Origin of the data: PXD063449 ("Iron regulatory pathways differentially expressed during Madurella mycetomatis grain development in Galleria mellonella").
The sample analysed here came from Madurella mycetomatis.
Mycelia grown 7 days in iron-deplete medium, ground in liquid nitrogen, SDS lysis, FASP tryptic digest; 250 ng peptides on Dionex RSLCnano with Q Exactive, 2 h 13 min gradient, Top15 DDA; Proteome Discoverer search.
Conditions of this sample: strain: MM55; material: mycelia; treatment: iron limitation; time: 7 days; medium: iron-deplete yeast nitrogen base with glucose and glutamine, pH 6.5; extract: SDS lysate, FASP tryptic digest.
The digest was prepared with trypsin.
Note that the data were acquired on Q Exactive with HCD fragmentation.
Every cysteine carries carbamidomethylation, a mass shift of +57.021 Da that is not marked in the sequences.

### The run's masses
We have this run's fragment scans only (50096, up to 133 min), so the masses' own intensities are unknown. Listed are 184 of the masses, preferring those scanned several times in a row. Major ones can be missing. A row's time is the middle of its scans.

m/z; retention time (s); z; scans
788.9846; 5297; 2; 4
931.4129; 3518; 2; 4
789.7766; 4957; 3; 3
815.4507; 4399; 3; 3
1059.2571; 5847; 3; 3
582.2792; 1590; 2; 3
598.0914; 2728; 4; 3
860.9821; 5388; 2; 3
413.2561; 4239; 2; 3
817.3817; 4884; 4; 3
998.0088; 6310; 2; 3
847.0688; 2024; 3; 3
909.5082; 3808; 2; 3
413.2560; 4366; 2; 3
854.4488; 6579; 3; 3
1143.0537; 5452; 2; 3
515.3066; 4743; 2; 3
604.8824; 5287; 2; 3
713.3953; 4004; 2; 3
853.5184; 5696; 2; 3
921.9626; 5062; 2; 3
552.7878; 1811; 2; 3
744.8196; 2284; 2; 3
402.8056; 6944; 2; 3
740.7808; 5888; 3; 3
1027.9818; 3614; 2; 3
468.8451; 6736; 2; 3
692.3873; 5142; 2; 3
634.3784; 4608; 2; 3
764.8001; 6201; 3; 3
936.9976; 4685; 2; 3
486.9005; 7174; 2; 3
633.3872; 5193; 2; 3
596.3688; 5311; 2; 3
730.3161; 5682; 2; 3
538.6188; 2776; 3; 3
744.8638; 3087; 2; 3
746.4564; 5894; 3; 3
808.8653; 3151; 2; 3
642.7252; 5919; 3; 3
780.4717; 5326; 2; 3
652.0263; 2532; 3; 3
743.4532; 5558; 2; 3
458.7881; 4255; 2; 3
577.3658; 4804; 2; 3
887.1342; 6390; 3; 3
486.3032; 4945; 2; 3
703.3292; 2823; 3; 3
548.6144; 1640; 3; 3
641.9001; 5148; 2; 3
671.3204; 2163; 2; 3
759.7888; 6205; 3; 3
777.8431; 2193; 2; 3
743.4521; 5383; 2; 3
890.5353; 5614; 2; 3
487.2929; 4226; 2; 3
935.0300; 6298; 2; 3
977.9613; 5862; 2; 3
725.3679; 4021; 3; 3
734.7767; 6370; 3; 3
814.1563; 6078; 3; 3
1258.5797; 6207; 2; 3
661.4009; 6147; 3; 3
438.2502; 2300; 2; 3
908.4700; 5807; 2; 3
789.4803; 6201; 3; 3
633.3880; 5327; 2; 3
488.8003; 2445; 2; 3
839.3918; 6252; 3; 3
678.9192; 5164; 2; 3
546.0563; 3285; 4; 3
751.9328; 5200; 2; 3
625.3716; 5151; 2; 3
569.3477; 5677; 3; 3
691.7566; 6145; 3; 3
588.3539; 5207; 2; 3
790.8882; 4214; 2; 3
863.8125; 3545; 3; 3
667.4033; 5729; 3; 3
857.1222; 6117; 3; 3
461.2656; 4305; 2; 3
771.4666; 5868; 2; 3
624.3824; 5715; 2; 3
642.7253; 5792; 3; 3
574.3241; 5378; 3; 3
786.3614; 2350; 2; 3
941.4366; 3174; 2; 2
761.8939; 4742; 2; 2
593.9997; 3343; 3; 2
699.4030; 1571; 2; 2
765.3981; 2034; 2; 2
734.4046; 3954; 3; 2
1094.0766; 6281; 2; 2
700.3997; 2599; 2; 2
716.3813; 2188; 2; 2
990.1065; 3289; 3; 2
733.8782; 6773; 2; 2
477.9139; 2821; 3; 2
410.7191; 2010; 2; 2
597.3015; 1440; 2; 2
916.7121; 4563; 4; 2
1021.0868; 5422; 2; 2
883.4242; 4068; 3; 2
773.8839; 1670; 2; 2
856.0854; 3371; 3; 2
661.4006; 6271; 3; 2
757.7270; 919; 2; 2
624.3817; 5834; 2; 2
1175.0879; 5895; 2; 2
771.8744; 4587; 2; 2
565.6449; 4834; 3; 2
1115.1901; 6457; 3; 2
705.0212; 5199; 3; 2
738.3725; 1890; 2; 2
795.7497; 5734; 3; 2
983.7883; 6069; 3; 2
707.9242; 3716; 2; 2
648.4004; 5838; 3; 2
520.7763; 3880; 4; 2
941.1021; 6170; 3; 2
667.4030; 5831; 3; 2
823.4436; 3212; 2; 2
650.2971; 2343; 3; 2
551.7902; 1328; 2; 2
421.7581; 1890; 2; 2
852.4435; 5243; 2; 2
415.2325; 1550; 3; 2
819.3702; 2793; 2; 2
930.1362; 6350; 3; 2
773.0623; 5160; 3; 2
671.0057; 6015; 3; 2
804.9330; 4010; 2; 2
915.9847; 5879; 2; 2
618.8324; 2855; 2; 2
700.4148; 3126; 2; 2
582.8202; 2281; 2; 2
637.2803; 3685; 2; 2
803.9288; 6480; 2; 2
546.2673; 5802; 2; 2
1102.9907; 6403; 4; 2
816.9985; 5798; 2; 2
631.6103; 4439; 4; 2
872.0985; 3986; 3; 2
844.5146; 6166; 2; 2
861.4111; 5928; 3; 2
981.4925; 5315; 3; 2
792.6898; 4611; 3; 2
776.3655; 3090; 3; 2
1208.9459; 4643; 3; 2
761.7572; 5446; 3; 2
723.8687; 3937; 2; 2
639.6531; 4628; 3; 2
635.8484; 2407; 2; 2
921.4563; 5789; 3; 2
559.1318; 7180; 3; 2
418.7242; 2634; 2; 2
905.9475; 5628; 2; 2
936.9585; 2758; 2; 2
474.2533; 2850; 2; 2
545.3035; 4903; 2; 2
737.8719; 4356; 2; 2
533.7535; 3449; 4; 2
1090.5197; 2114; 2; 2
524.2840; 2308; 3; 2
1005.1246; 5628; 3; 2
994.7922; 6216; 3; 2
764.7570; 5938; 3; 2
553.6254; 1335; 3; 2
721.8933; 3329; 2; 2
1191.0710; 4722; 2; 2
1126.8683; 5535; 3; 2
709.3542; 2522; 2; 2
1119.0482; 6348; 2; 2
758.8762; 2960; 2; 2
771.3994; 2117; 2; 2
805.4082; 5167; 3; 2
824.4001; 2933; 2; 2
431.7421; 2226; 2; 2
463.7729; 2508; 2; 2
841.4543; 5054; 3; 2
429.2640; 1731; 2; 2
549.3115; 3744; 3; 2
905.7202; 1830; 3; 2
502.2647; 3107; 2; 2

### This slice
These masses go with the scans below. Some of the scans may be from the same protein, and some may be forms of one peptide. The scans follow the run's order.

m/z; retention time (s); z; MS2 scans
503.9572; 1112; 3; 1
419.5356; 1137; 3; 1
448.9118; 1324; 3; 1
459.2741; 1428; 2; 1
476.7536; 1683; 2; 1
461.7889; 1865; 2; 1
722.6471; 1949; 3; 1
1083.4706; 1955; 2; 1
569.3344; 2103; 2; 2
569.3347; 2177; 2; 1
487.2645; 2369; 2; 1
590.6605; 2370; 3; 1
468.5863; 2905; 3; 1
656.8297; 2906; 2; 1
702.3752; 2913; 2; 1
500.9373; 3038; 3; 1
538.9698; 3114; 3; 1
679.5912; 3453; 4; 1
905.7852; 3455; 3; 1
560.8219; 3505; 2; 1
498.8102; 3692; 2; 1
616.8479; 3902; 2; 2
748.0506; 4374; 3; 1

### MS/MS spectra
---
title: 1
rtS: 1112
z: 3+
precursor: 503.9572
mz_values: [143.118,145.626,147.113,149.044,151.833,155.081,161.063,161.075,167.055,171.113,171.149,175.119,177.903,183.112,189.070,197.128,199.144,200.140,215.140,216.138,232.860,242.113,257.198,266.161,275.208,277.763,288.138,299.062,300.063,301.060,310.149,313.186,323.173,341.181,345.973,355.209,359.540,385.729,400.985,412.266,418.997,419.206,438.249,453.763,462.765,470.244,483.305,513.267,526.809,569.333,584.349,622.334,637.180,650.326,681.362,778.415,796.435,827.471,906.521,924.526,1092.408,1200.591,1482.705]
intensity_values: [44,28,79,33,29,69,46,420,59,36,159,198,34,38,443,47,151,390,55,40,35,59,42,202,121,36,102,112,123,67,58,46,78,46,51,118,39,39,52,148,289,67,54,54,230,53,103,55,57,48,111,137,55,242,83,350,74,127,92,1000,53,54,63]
Candidates:
1) GMVVAKPGSVTAHKK | 0.99
Assigned peaks: 924.526: y9; 189.070: b2; 161.075: a2; 200.140: internal AK; 462.765: y9(2+); 266.161: internal HK; 171.149: internal VV-CO; 199.144: internal VV; 412.266: y3; 827.471: y8; 275.208: y2; 584.349: y5; 483.305: y4; 288.138: b3; 906.521: y9-H2O; 147.113: y1; 155.081: internal PG; 242.113: internal PGS; 310.149: internal TAH; 526.809: y10(2+); 513.267: internal PGSVTA; 453.763: y9-H2O(2+); 341.181: internal PGSV; 143.118: internal VA-CO; 257.198: y2-H2O; 385.729: y7(2+); 171.113: internal VA

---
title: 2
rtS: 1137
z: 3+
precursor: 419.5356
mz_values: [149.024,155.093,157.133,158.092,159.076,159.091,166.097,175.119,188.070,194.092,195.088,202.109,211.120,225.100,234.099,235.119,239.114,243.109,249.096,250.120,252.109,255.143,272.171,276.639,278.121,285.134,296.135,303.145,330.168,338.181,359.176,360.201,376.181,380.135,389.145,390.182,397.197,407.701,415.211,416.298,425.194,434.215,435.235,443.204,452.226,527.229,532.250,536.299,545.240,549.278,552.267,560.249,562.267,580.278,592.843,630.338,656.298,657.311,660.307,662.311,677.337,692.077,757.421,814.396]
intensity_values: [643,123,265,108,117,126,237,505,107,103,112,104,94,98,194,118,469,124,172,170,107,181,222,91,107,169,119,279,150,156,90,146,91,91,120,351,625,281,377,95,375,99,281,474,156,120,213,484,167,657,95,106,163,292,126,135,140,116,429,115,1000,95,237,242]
Candidates:
1) HTGFHQNYRP | 0.99
Assigned peaks: 677.337: y5; 549.278: y4; 443.204: b4; 239.114: b2; 660.307: y5-NH3; 415.211: a4; 425.194: b4-H2O; 407.701: y6(2+); 435.235: y3; 814.396: y6; 272.171: y2; 532.250: y4-NH3; 255.143: y2-NH3; 562.267: b9-H2O(2+); 296.135: b3; 434.215: internal NYR; 211.120: a2

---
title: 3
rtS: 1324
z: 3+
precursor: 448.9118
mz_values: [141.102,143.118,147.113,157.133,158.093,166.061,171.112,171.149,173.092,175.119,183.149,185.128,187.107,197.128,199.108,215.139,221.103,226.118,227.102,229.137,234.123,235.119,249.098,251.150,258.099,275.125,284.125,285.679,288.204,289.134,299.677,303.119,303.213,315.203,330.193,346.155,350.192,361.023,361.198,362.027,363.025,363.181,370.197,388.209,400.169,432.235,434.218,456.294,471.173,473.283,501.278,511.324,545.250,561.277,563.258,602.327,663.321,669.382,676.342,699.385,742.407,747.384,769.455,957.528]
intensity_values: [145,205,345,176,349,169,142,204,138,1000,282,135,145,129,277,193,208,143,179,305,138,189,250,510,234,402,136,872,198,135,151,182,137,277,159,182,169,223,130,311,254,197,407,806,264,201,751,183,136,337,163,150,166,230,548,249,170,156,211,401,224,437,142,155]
Candidates:
1) IHHPIALEAGMR | 0.99
Assigned peaks: 175.119: y1; 388.209: b3; 434.218: y4; 563.258: y5; 251.150: b2; 747.384: y7; 370.197: b3-H2O; 158.093: y1-NH3; 676.342: y6; 363.181: y3; 346.155: y3-NH3; 545.250: y5-H2O; 669.382: b6; 299.677: b5(2+); 289.134: y2-NH3

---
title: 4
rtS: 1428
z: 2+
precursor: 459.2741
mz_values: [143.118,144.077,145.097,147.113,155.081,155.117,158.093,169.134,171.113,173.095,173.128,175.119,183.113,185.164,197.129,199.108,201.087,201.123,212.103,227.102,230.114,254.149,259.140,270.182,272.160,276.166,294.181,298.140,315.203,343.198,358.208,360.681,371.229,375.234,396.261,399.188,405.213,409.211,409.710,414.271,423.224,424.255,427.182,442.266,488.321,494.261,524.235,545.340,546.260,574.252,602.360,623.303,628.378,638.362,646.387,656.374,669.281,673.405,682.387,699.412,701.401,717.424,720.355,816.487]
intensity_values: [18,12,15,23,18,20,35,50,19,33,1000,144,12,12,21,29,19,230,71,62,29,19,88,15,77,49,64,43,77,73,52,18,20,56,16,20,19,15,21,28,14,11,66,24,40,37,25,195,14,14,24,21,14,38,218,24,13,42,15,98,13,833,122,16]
Candidates:
1) TVATGLVTR | 0.99
Assigned peaks: 173.128: a2; 717.424: y7; 201.123: b2; 646.387: y6; 545.340: y5; 175.119: y1; 699.412: y7-H2O; 259.140: y2-NH3; 272.160: b3; 343.198: internal ATGL; 212.103: internal ATG-H2O; 375.234: y3; 358.208: y3-NH3; 276.166: y2; 488.321: y4; 158.093: y1-NH3; 230.114: internal ATG; 371.229: internal TGLV; 171.113: internal VA; 254.149: b3-H2O; 143.118: internal VA-CO; 816.487: y8; 270.182: internal GLV; 628.378: y6-H2O; 183.113: b2-H2O
Likely co-fragmented peptide: VPPEAEFK (2+), giving 147.113: y1; 197.129: b2; 294.181: b3; 423.224: b4; 494.261: b5; 623.303: b6; 720.355: y6

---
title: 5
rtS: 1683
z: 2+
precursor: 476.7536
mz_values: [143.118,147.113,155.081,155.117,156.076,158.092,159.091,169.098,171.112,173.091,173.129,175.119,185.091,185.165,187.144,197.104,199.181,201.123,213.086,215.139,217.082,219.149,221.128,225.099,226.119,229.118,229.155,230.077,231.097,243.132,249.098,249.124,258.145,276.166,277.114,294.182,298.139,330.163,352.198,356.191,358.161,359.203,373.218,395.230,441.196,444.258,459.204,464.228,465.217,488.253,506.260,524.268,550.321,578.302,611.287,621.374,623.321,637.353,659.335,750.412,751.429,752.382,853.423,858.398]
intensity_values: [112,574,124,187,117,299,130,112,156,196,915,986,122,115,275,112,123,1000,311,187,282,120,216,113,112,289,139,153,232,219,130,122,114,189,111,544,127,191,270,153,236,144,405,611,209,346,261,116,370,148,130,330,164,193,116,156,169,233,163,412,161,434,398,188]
Candidates:
1) VTDIETFK | 0.99
Assigned peaks: 201.123: b2; 173.129: a2; 395.230: y3; 147.113: y1; 294.182: y2; 752.382: y6; 853.423: y7; 524.268: y4; 358.161: internal DIE; 637.353: y5; 330.163: internal TDI; 659.335: b6; 506.260: y4-H2O; 298.139: b3-H2O

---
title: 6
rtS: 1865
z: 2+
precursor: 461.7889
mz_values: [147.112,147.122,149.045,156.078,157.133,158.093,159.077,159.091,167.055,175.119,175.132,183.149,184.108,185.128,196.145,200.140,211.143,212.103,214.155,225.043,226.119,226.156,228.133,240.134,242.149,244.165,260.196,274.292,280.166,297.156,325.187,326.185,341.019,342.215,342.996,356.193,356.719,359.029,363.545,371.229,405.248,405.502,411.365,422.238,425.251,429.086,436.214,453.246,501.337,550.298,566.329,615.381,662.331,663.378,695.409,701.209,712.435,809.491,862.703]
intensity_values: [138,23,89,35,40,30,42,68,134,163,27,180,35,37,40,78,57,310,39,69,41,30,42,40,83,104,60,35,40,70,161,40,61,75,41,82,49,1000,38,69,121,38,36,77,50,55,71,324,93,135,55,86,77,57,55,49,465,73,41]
Candidates:
1) LPPNLQIK | 0.99
Assigned peaks: 712.435: y6; 453.246: internal PNLQ; 183.149: a2; 325.187: internal PNL; 147.112: y1; 550.298: internal PPNLQ; 405.248: y7(2+); 501.337: y4; 615.381: y5; 356.193: internal NLQ; 422.238: b4; 809.491: y7; 371.229: y3-NH3; 260.196: y2; 211.143: b2; 663.378: b6; 695.409: y6-NH3; 566.329: internal PNLQI; 356.719: y6(2+)

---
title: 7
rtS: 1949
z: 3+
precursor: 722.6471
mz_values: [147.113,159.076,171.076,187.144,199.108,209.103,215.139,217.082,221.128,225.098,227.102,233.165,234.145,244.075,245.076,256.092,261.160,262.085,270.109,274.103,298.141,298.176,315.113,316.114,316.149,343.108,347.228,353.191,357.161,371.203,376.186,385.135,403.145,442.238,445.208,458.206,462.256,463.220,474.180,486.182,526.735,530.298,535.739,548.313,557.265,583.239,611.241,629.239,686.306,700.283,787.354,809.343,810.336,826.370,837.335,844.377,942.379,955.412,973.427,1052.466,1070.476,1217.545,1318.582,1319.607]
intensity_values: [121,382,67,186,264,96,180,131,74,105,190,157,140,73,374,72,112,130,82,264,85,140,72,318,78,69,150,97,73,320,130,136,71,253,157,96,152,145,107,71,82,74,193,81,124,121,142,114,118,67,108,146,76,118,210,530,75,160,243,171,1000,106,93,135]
Candidates:
1) SADEACTLTFPEGTEDAHSK | 0.99
Assigned peaks: 1070.476: y10; 844.377: y8; 159.076: b2; 245.076: internal DE; 371.203: y3; 316.114: internal ADE; 199.108: internal PE-CO; 274.103: b3; 442.238: y4; 973.427: y9; 535.739: y10(2+); 227.102: internal PE; 187.144: internal TL-CO; 215.139: internal TL; 1052.466: y10-H2O; 955.412: y9-H2O; 234.145: y2; 385.135: b4-H2O; 217.082: internal DE-CO; 262.085: internal CT; 557.265: y5; 147.113: y1; 686.306: y6; 826.370: y8-H2O; 629.239: internal PEGTED; 787.354: y7; 474.180: b5; 1217.545: y11; 225.098: internal HS; 353.191: y3-H2O; 209.103: internal AH; 1318.582: y12; 526.735: y10-H2O(2+); 244.075: internal CT-H2O; 256.092: b3-H2O; 403.145: b4

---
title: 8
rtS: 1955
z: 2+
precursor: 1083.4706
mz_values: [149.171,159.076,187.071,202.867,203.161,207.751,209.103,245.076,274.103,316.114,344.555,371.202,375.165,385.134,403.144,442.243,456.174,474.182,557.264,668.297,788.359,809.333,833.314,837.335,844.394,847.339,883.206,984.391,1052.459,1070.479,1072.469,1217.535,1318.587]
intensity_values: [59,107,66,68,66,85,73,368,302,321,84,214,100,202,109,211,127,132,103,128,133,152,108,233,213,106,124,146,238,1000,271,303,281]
Same neutral mass as scan 7, at another charge and at about the same time. Recurring here: that scan's b5, y3, y4, y5, y8, y10, y11 and y12.
Candidates:
1) SADEACTLTFPEGTEDAHSK | 0.99
Assigned peaks: 1070.479: y10; 245.076: internal DE; 316.114: internal ADE; 1217.535: y11; 274.103: b3; 1318.587: y12; 1052.459: y10-H2O; 371.202: y3; 844.394: y8; 442.243: y4; 385.134: b4-H2O; 474.182: b5; 668.297: y6-H2O; 456.174: b5-H2O; 403.144: b4; 159.076: b2; 557.264: y5; 209.103: internal AH; 187.071: internal AD

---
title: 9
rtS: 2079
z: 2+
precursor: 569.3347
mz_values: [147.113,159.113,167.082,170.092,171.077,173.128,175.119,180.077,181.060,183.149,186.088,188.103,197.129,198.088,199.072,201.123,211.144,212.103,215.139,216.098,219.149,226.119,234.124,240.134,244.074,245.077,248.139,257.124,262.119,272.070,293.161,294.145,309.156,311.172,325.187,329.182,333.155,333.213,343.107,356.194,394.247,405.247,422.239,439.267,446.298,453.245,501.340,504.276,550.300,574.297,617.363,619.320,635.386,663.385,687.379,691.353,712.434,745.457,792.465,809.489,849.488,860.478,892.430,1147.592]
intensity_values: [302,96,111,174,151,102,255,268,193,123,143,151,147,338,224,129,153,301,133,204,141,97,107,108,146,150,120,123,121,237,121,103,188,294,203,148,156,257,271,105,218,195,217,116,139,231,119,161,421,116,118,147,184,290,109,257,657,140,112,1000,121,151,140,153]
Against scan 6, the neutral mass is about 215.09 Da heavier. Shared peaks include scan 6's y1, y4, y6, y7 and y7(2+).
Candidates:
1) QSLPPNLQIK | 0.99
Assigned peaks: 809.489: y7; 712.434: y6; 550.300: internal PPNLQ; 198.088: b2-H2O; 147.113: y1; 311.172: b3-H2O; 663.385: internal PPNLQI; 453.245: internal PNLQ; 199.072: b2-NH3; 422.239: internal LPPN; 216.098: b2; 325.187: internal PNL; 405.247: y7(2+); 309.156: internal PPN; 188.103: a2; 329.182: b3; 619.320: b6-H2O; 501.340: y4; 792.465: y7-NH3; 356.194: internal NLQ

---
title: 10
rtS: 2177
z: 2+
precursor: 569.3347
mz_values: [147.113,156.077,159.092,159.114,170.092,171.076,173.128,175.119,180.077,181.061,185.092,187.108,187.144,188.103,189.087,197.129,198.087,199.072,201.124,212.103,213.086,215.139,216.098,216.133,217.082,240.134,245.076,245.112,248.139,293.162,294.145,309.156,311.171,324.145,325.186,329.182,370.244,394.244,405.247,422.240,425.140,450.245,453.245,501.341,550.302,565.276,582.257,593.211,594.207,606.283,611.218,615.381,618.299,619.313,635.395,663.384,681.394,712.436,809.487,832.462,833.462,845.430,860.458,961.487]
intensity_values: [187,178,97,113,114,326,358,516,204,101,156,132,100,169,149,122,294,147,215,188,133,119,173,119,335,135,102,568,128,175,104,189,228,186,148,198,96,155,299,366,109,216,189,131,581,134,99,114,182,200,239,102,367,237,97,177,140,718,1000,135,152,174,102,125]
Same precursor as scan 9, but 2 min later. Shared peaks include that scan's b2, b3, y1, y4, y6, y7 and y7(2+).
Candidates:
1) QSLPPNLQIK | 0.99
Assigned peaks: 809.487: y7; 712.436: y6; 550.302: internal PPNLQ; 422.240: internal LPPN; 405.247: y7(2+); 198.087: b2-H2O; 619.313: b6-H2O; 311.171: b3-H2O; 329.182: b3; 309.156: internal PPN; 453.245: internal PNLQ; 147.113: y1; 663.384: internal PPNLQI; 216.098: b2; 188.103: a2; 325.186: internal PNL; 199.072: b2-NH3; 501.341: y4; 615.381: y5; 860.458: b8-H2O; 370.244: y3-H2O

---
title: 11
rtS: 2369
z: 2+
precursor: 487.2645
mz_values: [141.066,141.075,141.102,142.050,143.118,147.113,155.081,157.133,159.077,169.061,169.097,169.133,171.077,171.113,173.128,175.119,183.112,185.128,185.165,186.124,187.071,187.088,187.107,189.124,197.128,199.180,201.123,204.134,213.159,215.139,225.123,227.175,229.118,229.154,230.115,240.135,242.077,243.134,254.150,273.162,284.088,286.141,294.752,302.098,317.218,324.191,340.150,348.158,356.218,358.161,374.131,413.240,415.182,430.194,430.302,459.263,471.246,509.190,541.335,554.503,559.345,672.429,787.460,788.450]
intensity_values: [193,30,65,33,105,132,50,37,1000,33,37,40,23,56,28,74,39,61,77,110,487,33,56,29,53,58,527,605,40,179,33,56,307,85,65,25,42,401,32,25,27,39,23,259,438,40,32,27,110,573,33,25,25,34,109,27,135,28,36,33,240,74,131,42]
Candidates:
1) DADIEIIGK | 0.99
Assigned peaks: 159.077: a2; 204.134: y2; 358.161: internal DIE; 201.123: internal DI-CO; 187.071: b2; 317.218: y3; 243.134: internal IE; 229.118: internal DI; 302.098: b3; 559.345: y5; 215.139: internal IE-CO; 471.246: internal DIEI; 147.113: y1; 787.460: y7; 186.124: y2-H2O; 356.218: internal IEI; 430.302: y4; 143.118: internal IG-CO; 672.429: y6; 199.180: internal II-CO; 187.107: y2-NH3; 171.113: internal IG; 227.175: internal II; 541.335: y5-H2O; 225.123: internal IE-H2O; 169.061: b2-H2O; 340.150: internal DIE-H2O; 284.088: b3-H2O; 413.240: internal EIIG; 415.182: b4

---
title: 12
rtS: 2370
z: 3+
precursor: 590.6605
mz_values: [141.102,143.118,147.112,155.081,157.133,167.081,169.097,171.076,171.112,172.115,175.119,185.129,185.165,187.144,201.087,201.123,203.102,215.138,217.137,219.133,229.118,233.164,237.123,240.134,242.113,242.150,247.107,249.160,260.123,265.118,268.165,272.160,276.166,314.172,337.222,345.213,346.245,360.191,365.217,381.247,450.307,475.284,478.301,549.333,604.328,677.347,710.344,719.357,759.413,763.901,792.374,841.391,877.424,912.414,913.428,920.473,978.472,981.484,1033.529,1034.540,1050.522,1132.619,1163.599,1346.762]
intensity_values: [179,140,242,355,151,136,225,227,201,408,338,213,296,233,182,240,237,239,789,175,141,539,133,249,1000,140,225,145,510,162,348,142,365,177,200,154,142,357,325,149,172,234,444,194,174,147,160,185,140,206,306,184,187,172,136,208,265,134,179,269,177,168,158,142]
Candidates:
1) FLYTLVLKDSDKAEK | 0.80
Assigned peaks: 233.164: a2; 792.374: y7; 147.112: y1; 475.284: y4; 920.473: y8; 1132.619: y10; 677.347: y6; 1346.762: y12

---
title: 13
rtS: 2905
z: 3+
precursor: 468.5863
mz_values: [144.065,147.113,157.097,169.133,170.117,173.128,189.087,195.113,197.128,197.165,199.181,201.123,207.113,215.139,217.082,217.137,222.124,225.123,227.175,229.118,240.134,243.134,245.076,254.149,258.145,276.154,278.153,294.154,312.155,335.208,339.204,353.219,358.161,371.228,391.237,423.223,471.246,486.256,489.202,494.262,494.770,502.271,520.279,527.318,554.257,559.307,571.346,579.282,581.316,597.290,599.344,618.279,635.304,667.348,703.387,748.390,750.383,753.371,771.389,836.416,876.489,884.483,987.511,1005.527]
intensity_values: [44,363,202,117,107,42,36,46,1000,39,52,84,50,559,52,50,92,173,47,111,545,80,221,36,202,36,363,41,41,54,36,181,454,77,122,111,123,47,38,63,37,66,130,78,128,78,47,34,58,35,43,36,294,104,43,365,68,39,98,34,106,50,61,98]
Candidates:
1) EIGVEKIDELMK | 0.99
Assigned peaks: 215.139: a2; 358.161: internal IDE; 748.390: y6; 147.113: y1; 278.153: y2; 635.304: y5; 353.219: internal EKI-H2O; 225.123: b2-H2O; 520.279: y4; 471.246: internal IDEL; 391.237: y3; 876.489: y7; 1005.527: y8; 243.134: b2; 371.228: internal EKI; 502.271: y4-H2O; 494.262: y8-H2O(2+); 987.511: y8-H2O; 581.316: y10(2+); 486.256: internal EKID; 489.202: internal DELM; 618.279: y5-NH3

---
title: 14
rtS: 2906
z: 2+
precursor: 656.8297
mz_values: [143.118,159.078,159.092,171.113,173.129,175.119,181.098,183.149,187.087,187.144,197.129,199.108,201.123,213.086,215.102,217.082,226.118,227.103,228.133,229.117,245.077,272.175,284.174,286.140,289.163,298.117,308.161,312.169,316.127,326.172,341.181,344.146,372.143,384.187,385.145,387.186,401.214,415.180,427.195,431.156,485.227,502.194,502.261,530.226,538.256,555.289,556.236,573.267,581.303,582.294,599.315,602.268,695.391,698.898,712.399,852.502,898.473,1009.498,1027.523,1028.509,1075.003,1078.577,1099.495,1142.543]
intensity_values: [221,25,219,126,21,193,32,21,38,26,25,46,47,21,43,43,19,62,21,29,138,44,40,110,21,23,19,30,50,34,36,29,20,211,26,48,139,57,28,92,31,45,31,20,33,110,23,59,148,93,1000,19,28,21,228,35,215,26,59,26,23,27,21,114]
Candidates:
1) AVDEWIPTPER | 0.99
Assigned peaks: 599.315: y5; 712.399: y6; 143.118: a2; 159.092: W immonium; 898.473: y7; 384.187: y3-NH3; 175.119: y1; 581.303: y5-H2O; 401.214: y3; 245.077: internal DE; 171.113: b2; 1142.543: y9; 286.140: b3; 582.294: y5-NH3; 431.156: internal DEW; 227.103: internal PE; 1027.523: y8; 415.180: b4; 316.127: internal EW; 387.186: a4; 199.108: internal PT; 217.082: internal DE-CO; 215.102: internal VD; 181.098: internal PT-H2O; 502.261: y4; 344.146: internal VDE; 1009.498: b9; 298.117: internal EW-H2O; 530.226: internal VDEW

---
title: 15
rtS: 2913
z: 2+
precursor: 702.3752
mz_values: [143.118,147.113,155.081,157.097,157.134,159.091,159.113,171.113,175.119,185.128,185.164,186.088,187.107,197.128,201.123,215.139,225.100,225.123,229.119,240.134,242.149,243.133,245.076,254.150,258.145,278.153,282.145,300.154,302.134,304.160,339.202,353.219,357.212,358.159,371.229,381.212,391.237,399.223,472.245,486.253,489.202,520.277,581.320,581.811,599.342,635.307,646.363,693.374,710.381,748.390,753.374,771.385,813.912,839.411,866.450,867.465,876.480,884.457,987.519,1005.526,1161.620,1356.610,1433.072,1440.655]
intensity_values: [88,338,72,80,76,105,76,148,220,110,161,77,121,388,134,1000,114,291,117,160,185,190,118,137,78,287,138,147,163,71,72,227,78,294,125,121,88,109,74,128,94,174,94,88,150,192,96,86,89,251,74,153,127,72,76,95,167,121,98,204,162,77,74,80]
The same neutral mass as scan 13, at another charge and at about the same time. The peaks in common include scan 13's y1, y2, y3, y4, y5, y6, y7 and y8.
Candidates:
1) EIGVEKIDELMK | 0.99
Assigned peaks: 215.139: a2; 147.113: y1; 358.159: internal IDE; 225.123: b2-H2O; 278.153: y2; 748.390: y6; 1005.526: y8; 635.307: y5; 243.133: b2; 520.277: y4; 876.480: y7; 1161.620: y10; 240.134: internal EK-H2O; 171.113: internal IG; 300.154: b3; 282.145: b3-H2O; 201.123: internal VE-CO; 486.253: internal EKID; 371.229: a4; 381.212: b4-H2O; 245.076: internal DE; 229.119: internal VE; 399.223: b4; 987.519: y8-H2O; 489.202: internal DELM; 143.118: internal IG-CO; 391.237: y3; 693.374: parent-H2O(2+); 157.097: internal GV; 258.145: internal EK; 357.212: internal VEK; 866.450: b8-H2O; 339.202: internal VEK-H2O

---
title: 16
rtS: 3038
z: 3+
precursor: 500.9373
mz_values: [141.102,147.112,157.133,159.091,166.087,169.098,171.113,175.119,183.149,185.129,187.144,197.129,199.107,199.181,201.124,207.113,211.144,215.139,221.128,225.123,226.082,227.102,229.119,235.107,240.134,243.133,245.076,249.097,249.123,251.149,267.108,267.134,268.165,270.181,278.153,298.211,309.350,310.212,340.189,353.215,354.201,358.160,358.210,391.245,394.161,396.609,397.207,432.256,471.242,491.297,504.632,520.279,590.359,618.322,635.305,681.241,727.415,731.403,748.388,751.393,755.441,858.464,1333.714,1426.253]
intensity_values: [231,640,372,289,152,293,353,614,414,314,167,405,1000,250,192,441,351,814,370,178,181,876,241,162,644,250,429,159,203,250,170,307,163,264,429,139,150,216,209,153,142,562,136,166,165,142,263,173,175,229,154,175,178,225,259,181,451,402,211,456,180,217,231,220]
Against scan 13, the neutral mass is about 97.05 Da heavier. Recurring here: scan 13's y1, y2, y4, y5 and y6. Moved by the same mass: that scan's b2 to 340.189 (b3 here).
Candidates:
1) PEIGVEKIDELMK | 0.99
Assigned peaks: 199.107: a2; 227.102: b2; 147.112: y1; 358.160: internal IDE; 278.153: y2; 270.181: internal IGV; 397.207: b4; 635.305: y5; 748.388: y6; 340.189: b3; 471.242: internal IDEL; 520.279: y4

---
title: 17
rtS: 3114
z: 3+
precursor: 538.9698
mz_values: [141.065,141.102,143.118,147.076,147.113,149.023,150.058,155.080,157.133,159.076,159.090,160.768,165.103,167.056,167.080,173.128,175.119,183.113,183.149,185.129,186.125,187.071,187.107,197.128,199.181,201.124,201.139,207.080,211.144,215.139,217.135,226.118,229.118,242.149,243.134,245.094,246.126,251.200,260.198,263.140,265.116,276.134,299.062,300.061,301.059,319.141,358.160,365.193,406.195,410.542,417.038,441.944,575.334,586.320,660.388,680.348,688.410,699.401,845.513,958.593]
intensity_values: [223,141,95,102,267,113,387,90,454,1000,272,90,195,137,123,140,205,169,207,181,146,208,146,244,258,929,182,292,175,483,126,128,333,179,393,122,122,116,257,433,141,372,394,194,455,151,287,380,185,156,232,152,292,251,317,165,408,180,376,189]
Against scan 11, this peptide measures about 641.37 Da heavier. Shared peaks include scan 11's b2 and y1. Moved by the same mass: that scan's y2 to 845.513 (y8 here), y3 to 958.593 (y9 here).
Candidates:
1) DADIEIIGKGTEIIK | 0.75
Assigned peaks: 159.076: a2; 845.513: y8; 660.388: y6; 147.113: y1; 260.198: y2; 187.071: b2; 958.593: y9

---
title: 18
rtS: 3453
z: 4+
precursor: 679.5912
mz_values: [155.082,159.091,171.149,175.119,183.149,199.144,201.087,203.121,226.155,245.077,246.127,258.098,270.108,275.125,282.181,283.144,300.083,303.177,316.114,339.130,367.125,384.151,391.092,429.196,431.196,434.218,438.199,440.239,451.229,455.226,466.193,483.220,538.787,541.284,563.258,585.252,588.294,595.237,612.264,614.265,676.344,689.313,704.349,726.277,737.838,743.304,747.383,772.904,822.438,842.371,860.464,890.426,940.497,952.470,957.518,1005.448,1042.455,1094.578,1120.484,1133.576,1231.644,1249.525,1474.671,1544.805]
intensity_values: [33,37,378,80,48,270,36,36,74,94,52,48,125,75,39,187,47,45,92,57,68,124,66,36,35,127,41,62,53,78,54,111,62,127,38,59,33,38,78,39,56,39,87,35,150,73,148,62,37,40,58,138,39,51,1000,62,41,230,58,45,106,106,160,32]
Relative to scan 3, this peptide measures about 1370.62 Da heavier. The peaks in common include scan 3's y1, y4, y5, y6 and y7.
Candidates:
1) VVMPGDNVEMVAEIHHPIALEAGMR | 0.99
Assigned peaks: 957.518: y9; 171.149: a2; 199.144: b2; 1094.578: y10; 747.383: y7; 434.218: y4; 270.108: internal PGD; 384.151: internal PGDN; 483.220: internal PGDNV; 1231.644: y11; 175.119: y1; 612.264: internal PGDNVE; 275.125: internal HH; 538.787: y10-H2O(2+); 772.904: y14(2+); 860.464: y8; 676.344: y6; 451.229: internal AEIH; 282.181: internal PIA; 940.497: y9-NH3; 563.258: y5; 822.438: y15(2+); 201.087: internal AE; 431.196: internal EMVA; 155.082: internal PG; 1544.805: y14
Likely co-fragmented peptide: YFDDCLDEALPKEDDWYTHQR (4+), giving 303.177: y2; 440.239: y3; 541.284: y4; 704.349: y5; 890.426: y6; 1005.448: y7; 1120.484: y8; 1249.525: y9; 1474.671: y11

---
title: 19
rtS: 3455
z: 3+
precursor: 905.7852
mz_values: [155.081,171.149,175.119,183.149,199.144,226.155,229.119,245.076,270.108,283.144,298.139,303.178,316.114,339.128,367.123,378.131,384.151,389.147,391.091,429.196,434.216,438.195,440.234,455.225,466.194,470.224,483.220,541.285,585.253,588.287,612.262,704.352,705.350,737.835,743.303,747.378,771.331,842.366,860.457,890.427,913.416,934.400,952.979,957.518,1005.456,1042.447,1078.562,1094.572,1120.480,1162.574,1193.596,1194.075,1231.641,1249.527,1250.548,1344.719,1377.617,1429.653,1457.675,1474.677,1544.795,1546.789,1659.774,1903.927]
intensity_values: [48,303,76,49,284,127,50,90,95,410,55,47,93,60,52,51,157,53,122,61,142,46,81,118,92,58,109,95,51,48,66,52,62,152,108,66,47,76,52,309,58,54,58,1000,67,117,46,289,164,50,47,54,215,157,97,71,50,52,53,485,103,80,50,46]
The same neutral mass as scan 18, at another charge and at about the same time. Shared peaks include scan 18's y1, y4, y7, y8, y9, y10, y11 and y14.
Candidates:
1) VVMPGDNVEMVAEIHHPIALEAGMR | 0.99
Assigned peaks: 957.518: y9; 171.149: a2; 1094.572: y10; 199.144: b2; 1231.641: y11; 384.151: internal PGDN; 434.216: y4; 483.220: internal PGDNV; 1544.795: y14; 270.108: internal PGD; 175.119: y1; 1344.719: y12; 747.378: y7; 612.262: internal PGDNVE; 389.147: internal EAGM; 860.457: y8; 1193.596: y22(2+); 1903.927: y17
Likely co-fragmented peptide: YFDDCLDEALPKEDDWYTHQR (3+), giving 303.178: y2; 440.234: y3; 541.285: y4; 890.427: y6; 1005.456: y7; 1120.480: y8; 1249.527: y9; 1377.617: y10

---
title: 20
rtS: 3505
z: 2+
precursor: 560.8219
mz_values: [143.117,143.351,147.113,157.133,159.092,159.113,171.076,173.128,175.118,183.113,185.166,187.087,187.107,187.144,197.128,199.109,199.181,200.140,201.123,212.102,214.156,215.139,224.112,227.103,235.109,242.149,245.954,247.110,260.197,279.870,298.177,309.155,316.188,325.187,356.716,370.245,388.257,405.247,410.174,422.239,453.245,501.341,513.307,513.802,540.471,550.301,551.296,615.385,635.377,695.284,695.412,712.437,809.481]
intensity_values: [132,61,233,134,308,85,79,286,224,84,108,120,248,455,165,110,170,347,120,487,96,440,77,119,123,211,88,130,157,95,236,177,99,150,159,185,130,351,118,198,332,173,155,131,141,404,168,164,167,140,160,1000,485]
Relative to scan 9, the neutral mass is about 17.03 Da lighter. The peaks in common include scan 9's y1, y4, y6, y7 and y7(2+).
Candidates:
1) [Gln->pyro-Glu]-QSLPPNLQIK | 0.99
Assigned peaks: 712.437: y6; 809.481: y7; 550.301: internal PPNLQ; 405.247: y7(2+); 453.245: internal PNLQ; 298.177: internal SLP; 147.113: y1; 422.239: internal LPPN; 370.245: y3-H2O; 309.155: internal PPN; 501.341: y4; 615.385: y5; 695.412: y6-NH3; 260.197: y2; 325.187: internal PNL; 388.257: y3; 171.076: a2

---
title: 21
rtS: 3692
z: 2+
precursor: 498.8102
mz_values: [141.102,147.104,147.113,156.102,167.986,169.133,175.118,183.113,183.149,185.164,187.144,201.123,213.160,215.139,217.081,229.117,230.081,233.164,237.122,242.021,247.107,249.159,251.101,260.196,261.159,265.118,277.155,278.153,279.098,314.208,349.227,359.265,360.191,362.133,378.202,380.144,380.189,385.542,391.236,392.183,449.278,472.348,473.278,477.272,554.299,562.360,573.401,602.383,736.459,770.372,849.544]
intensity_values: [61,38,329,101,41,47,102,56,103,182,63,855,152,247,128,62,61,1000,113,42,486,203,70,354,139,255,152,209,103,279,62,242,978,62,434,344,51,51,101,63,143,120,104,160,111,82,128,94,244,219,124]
Candidates:
1) FLYTLVLK | 0.99
Assigned peaks: 233.164: a2; 360.191: internal LYT-H2O; 378.202: internal LYT; 260.196: y2; 147.113: y1; 314.208: internal TLV; 736.459: y6; 359.265: y3; 477.272: internal YTLV; 261.159: b2; 573.401: y5; 849.544: y7; 472.348: y4

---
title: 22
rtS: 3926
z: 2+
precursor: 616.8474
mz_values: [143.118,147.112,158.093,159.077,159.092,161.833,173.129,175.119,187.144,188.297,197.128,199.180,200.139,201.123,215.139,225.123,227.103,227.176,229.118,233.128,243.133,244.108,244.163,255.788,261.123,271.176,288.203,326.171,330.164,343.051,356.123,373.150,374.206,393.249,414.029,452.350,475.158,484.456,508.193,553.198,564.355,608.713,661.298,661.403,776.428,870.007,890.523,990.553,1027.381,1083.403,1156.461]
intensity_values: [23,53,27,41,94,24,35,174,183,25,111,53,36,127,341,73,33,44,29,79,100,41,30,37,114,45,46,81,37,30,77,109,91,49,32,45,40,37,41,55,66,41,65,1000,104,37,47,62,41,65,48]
Candidates:
1) ELTIDPYLLR | 0.99
Assigned peaks: 661.403: y5; 215.139: a2; 175.119: y1; 201.123: internal ID-CO; 261.123: internal PY; 776.428: y6; 243.133: b2; 374.206: internal PYL; 326.171: b3-H2O; 233.128: internal PY-CO; 225.123: b2-H2O; 564.355: y4; 990.553: y8; 199.180: internal LL-CO; 288.203: y2; 271.176: y2-NH3; 227.176: internal LL; 330.164: internal TID; 229.118: internal ID; 158.093: y1-NH3

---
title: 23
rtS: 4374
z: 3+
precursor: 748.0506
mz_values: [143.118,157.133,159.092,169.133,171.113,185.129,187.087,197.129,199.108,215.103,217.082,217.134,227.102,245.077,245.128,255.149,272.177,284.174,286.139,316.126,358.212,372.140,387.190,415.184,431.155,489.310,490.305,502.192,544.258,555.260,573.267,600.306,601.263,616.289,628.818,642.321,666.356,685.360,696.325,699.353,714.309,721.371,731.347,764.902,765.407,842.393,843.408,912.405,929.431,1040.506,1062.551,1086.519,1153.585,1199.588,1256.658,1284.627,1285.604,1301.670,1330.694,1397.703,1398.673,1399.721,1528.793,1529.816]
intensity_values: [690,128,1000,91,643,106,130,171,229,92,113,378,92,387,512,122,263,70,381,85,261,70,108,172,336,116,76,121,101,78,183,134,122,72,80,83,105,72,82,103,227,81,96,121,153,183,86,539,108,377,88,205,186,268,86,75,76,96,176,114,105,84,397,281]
Compared with scan 14, the neutral mass is about 929.49 Da heavier. The peaks in common include that scan's b2, b3 and b4. Shifted by that mass: scan 14's y3 to 1330.694 (y11 here), y5 to 1528.793 (y13 here).
Candidates:
1) AVDEWIPTPERDTDKPFLL | 0.90
Assigned peaks: 159.092: W immonium; 143.118: a2; 171.113: b2; 1528.793: y13; 286.139: b3; 431.155: internal DEW; 358.212: y6-NH3(2+); 714.309: internal PERDTD; 573.267: a5; 1330.694: y11; 415.184: b4; 765.407: y13(2+) iso1; 601.263: b5; 764.902: y13(2+); 489.310: y4; 387.190: a4; 696.325: b6-H2O

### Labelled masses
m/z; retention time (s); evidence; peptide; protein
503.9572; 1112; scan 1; GMVVAKPGSVTAHKK; Elongation factor Tu (A0A175WBP1)
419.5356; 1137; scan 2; HTGFHQNYRP; Elongation factor Tu (A0A175WBP1)
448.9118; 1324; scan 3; IHHPIALEAGMR; Elongation factor Tu (A0A175WBP1)
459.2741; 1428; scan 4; TVATGLVTR; Elongation factor Tu (A0A175WBP1)
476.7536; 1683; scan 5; VTDIETFK; Elongation factor Tu (A0A175WBP1)
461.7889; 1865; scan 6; LPPNLQIK; 60S ribosomal protein L38 (A0A175VQ56)
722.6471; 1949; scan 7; SADEACTLTFPEGTEDAHSK; Elongation factor Tu (A0A175WBP1)
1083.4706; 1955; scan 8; SADEACTLTFPEGTEDAHSK; Elongation factor Tu (A0A175WBP1)
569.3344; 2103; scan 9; QSLPPNLQIK; 60S ribosomal protein L38 (A0A175VQ56)
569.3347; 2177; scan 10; QSLPPNLQIK; 60S ribosomal protein L38 (A0A175VQ56)
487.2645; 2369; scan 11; DADIEIIGK; Elongation factor Tu (A0A175WBP1)
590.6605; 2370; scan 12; FLYTLVLKDSDKAEK (uncertain); 60S ribosomal protein L38 (A0A175VQ56), if the peptide is right
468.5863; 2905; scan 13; EIGVEKIDELMK; Elongation factor Tu (A0A175WBP1)
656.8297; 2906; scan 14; AVDEWIPTPER; Elongation factor Tu (A0A175WBP1)
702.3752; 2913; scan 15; EIGVEKIDELMK; Elongation factor Tu (A0A175WBP1)
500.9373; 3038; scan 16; PEIGVEKIDELMK; Elongation factor Tu (A0A175WBP1)
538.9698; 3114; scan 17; DADIEIIGKGTEIIK (uncertain); Elongation factor Tu (A0A175WBP1), if the peptide is right
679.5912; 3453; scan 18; VVMPGDNVEMVAEIHHPIALEAGMR; Elongation factor Tu (A0A175WBP1)
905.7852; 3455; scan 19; VVMPGDNVEMVAEIHHPIALEAGMR; Elongation factor Tu (A0A175WBP1)
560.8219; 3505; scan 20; [Gln->pyro-Glu]-QSLPPNLQIK; 60S ribosomal protein L38 (A0A175VQ56)
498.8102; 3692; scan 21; FLYTLVLK; 60S ribosomal protein L38 (A0A175VQ56)
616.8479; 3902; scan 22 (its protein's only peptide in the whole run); ELTIDPYLLR; DNA repair protein RecO (A0A175WD63) (rests on one peptide)
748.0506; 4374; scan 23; AVDEWIPTPERDTDKPFLL; Elongation factor Tu (A0A175WBP1)

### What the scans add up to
- Scans 1, 2, 3, 4, 5, 7, 8, 11, 13, 14, 15, 16, 18, 19 and 23: 12 peptides of Elongation factor Tu (MMYC01_203541, A0A175WBP1). These scans cover residues 225-256, 283-291, 300-307, 334-348, 364-373, 379-423 and 432-440 of its 443 residues. Scan 17 may belong here too.
- Scans 6, 9, 10, 20 and 21: 3 peptides of 60S ribosomal protein L38 (MMYC01_209762, A0A175VQ56). These scans cover residues 43-50 and 60-69 of its 82 residues. Scan 12 may belong here too.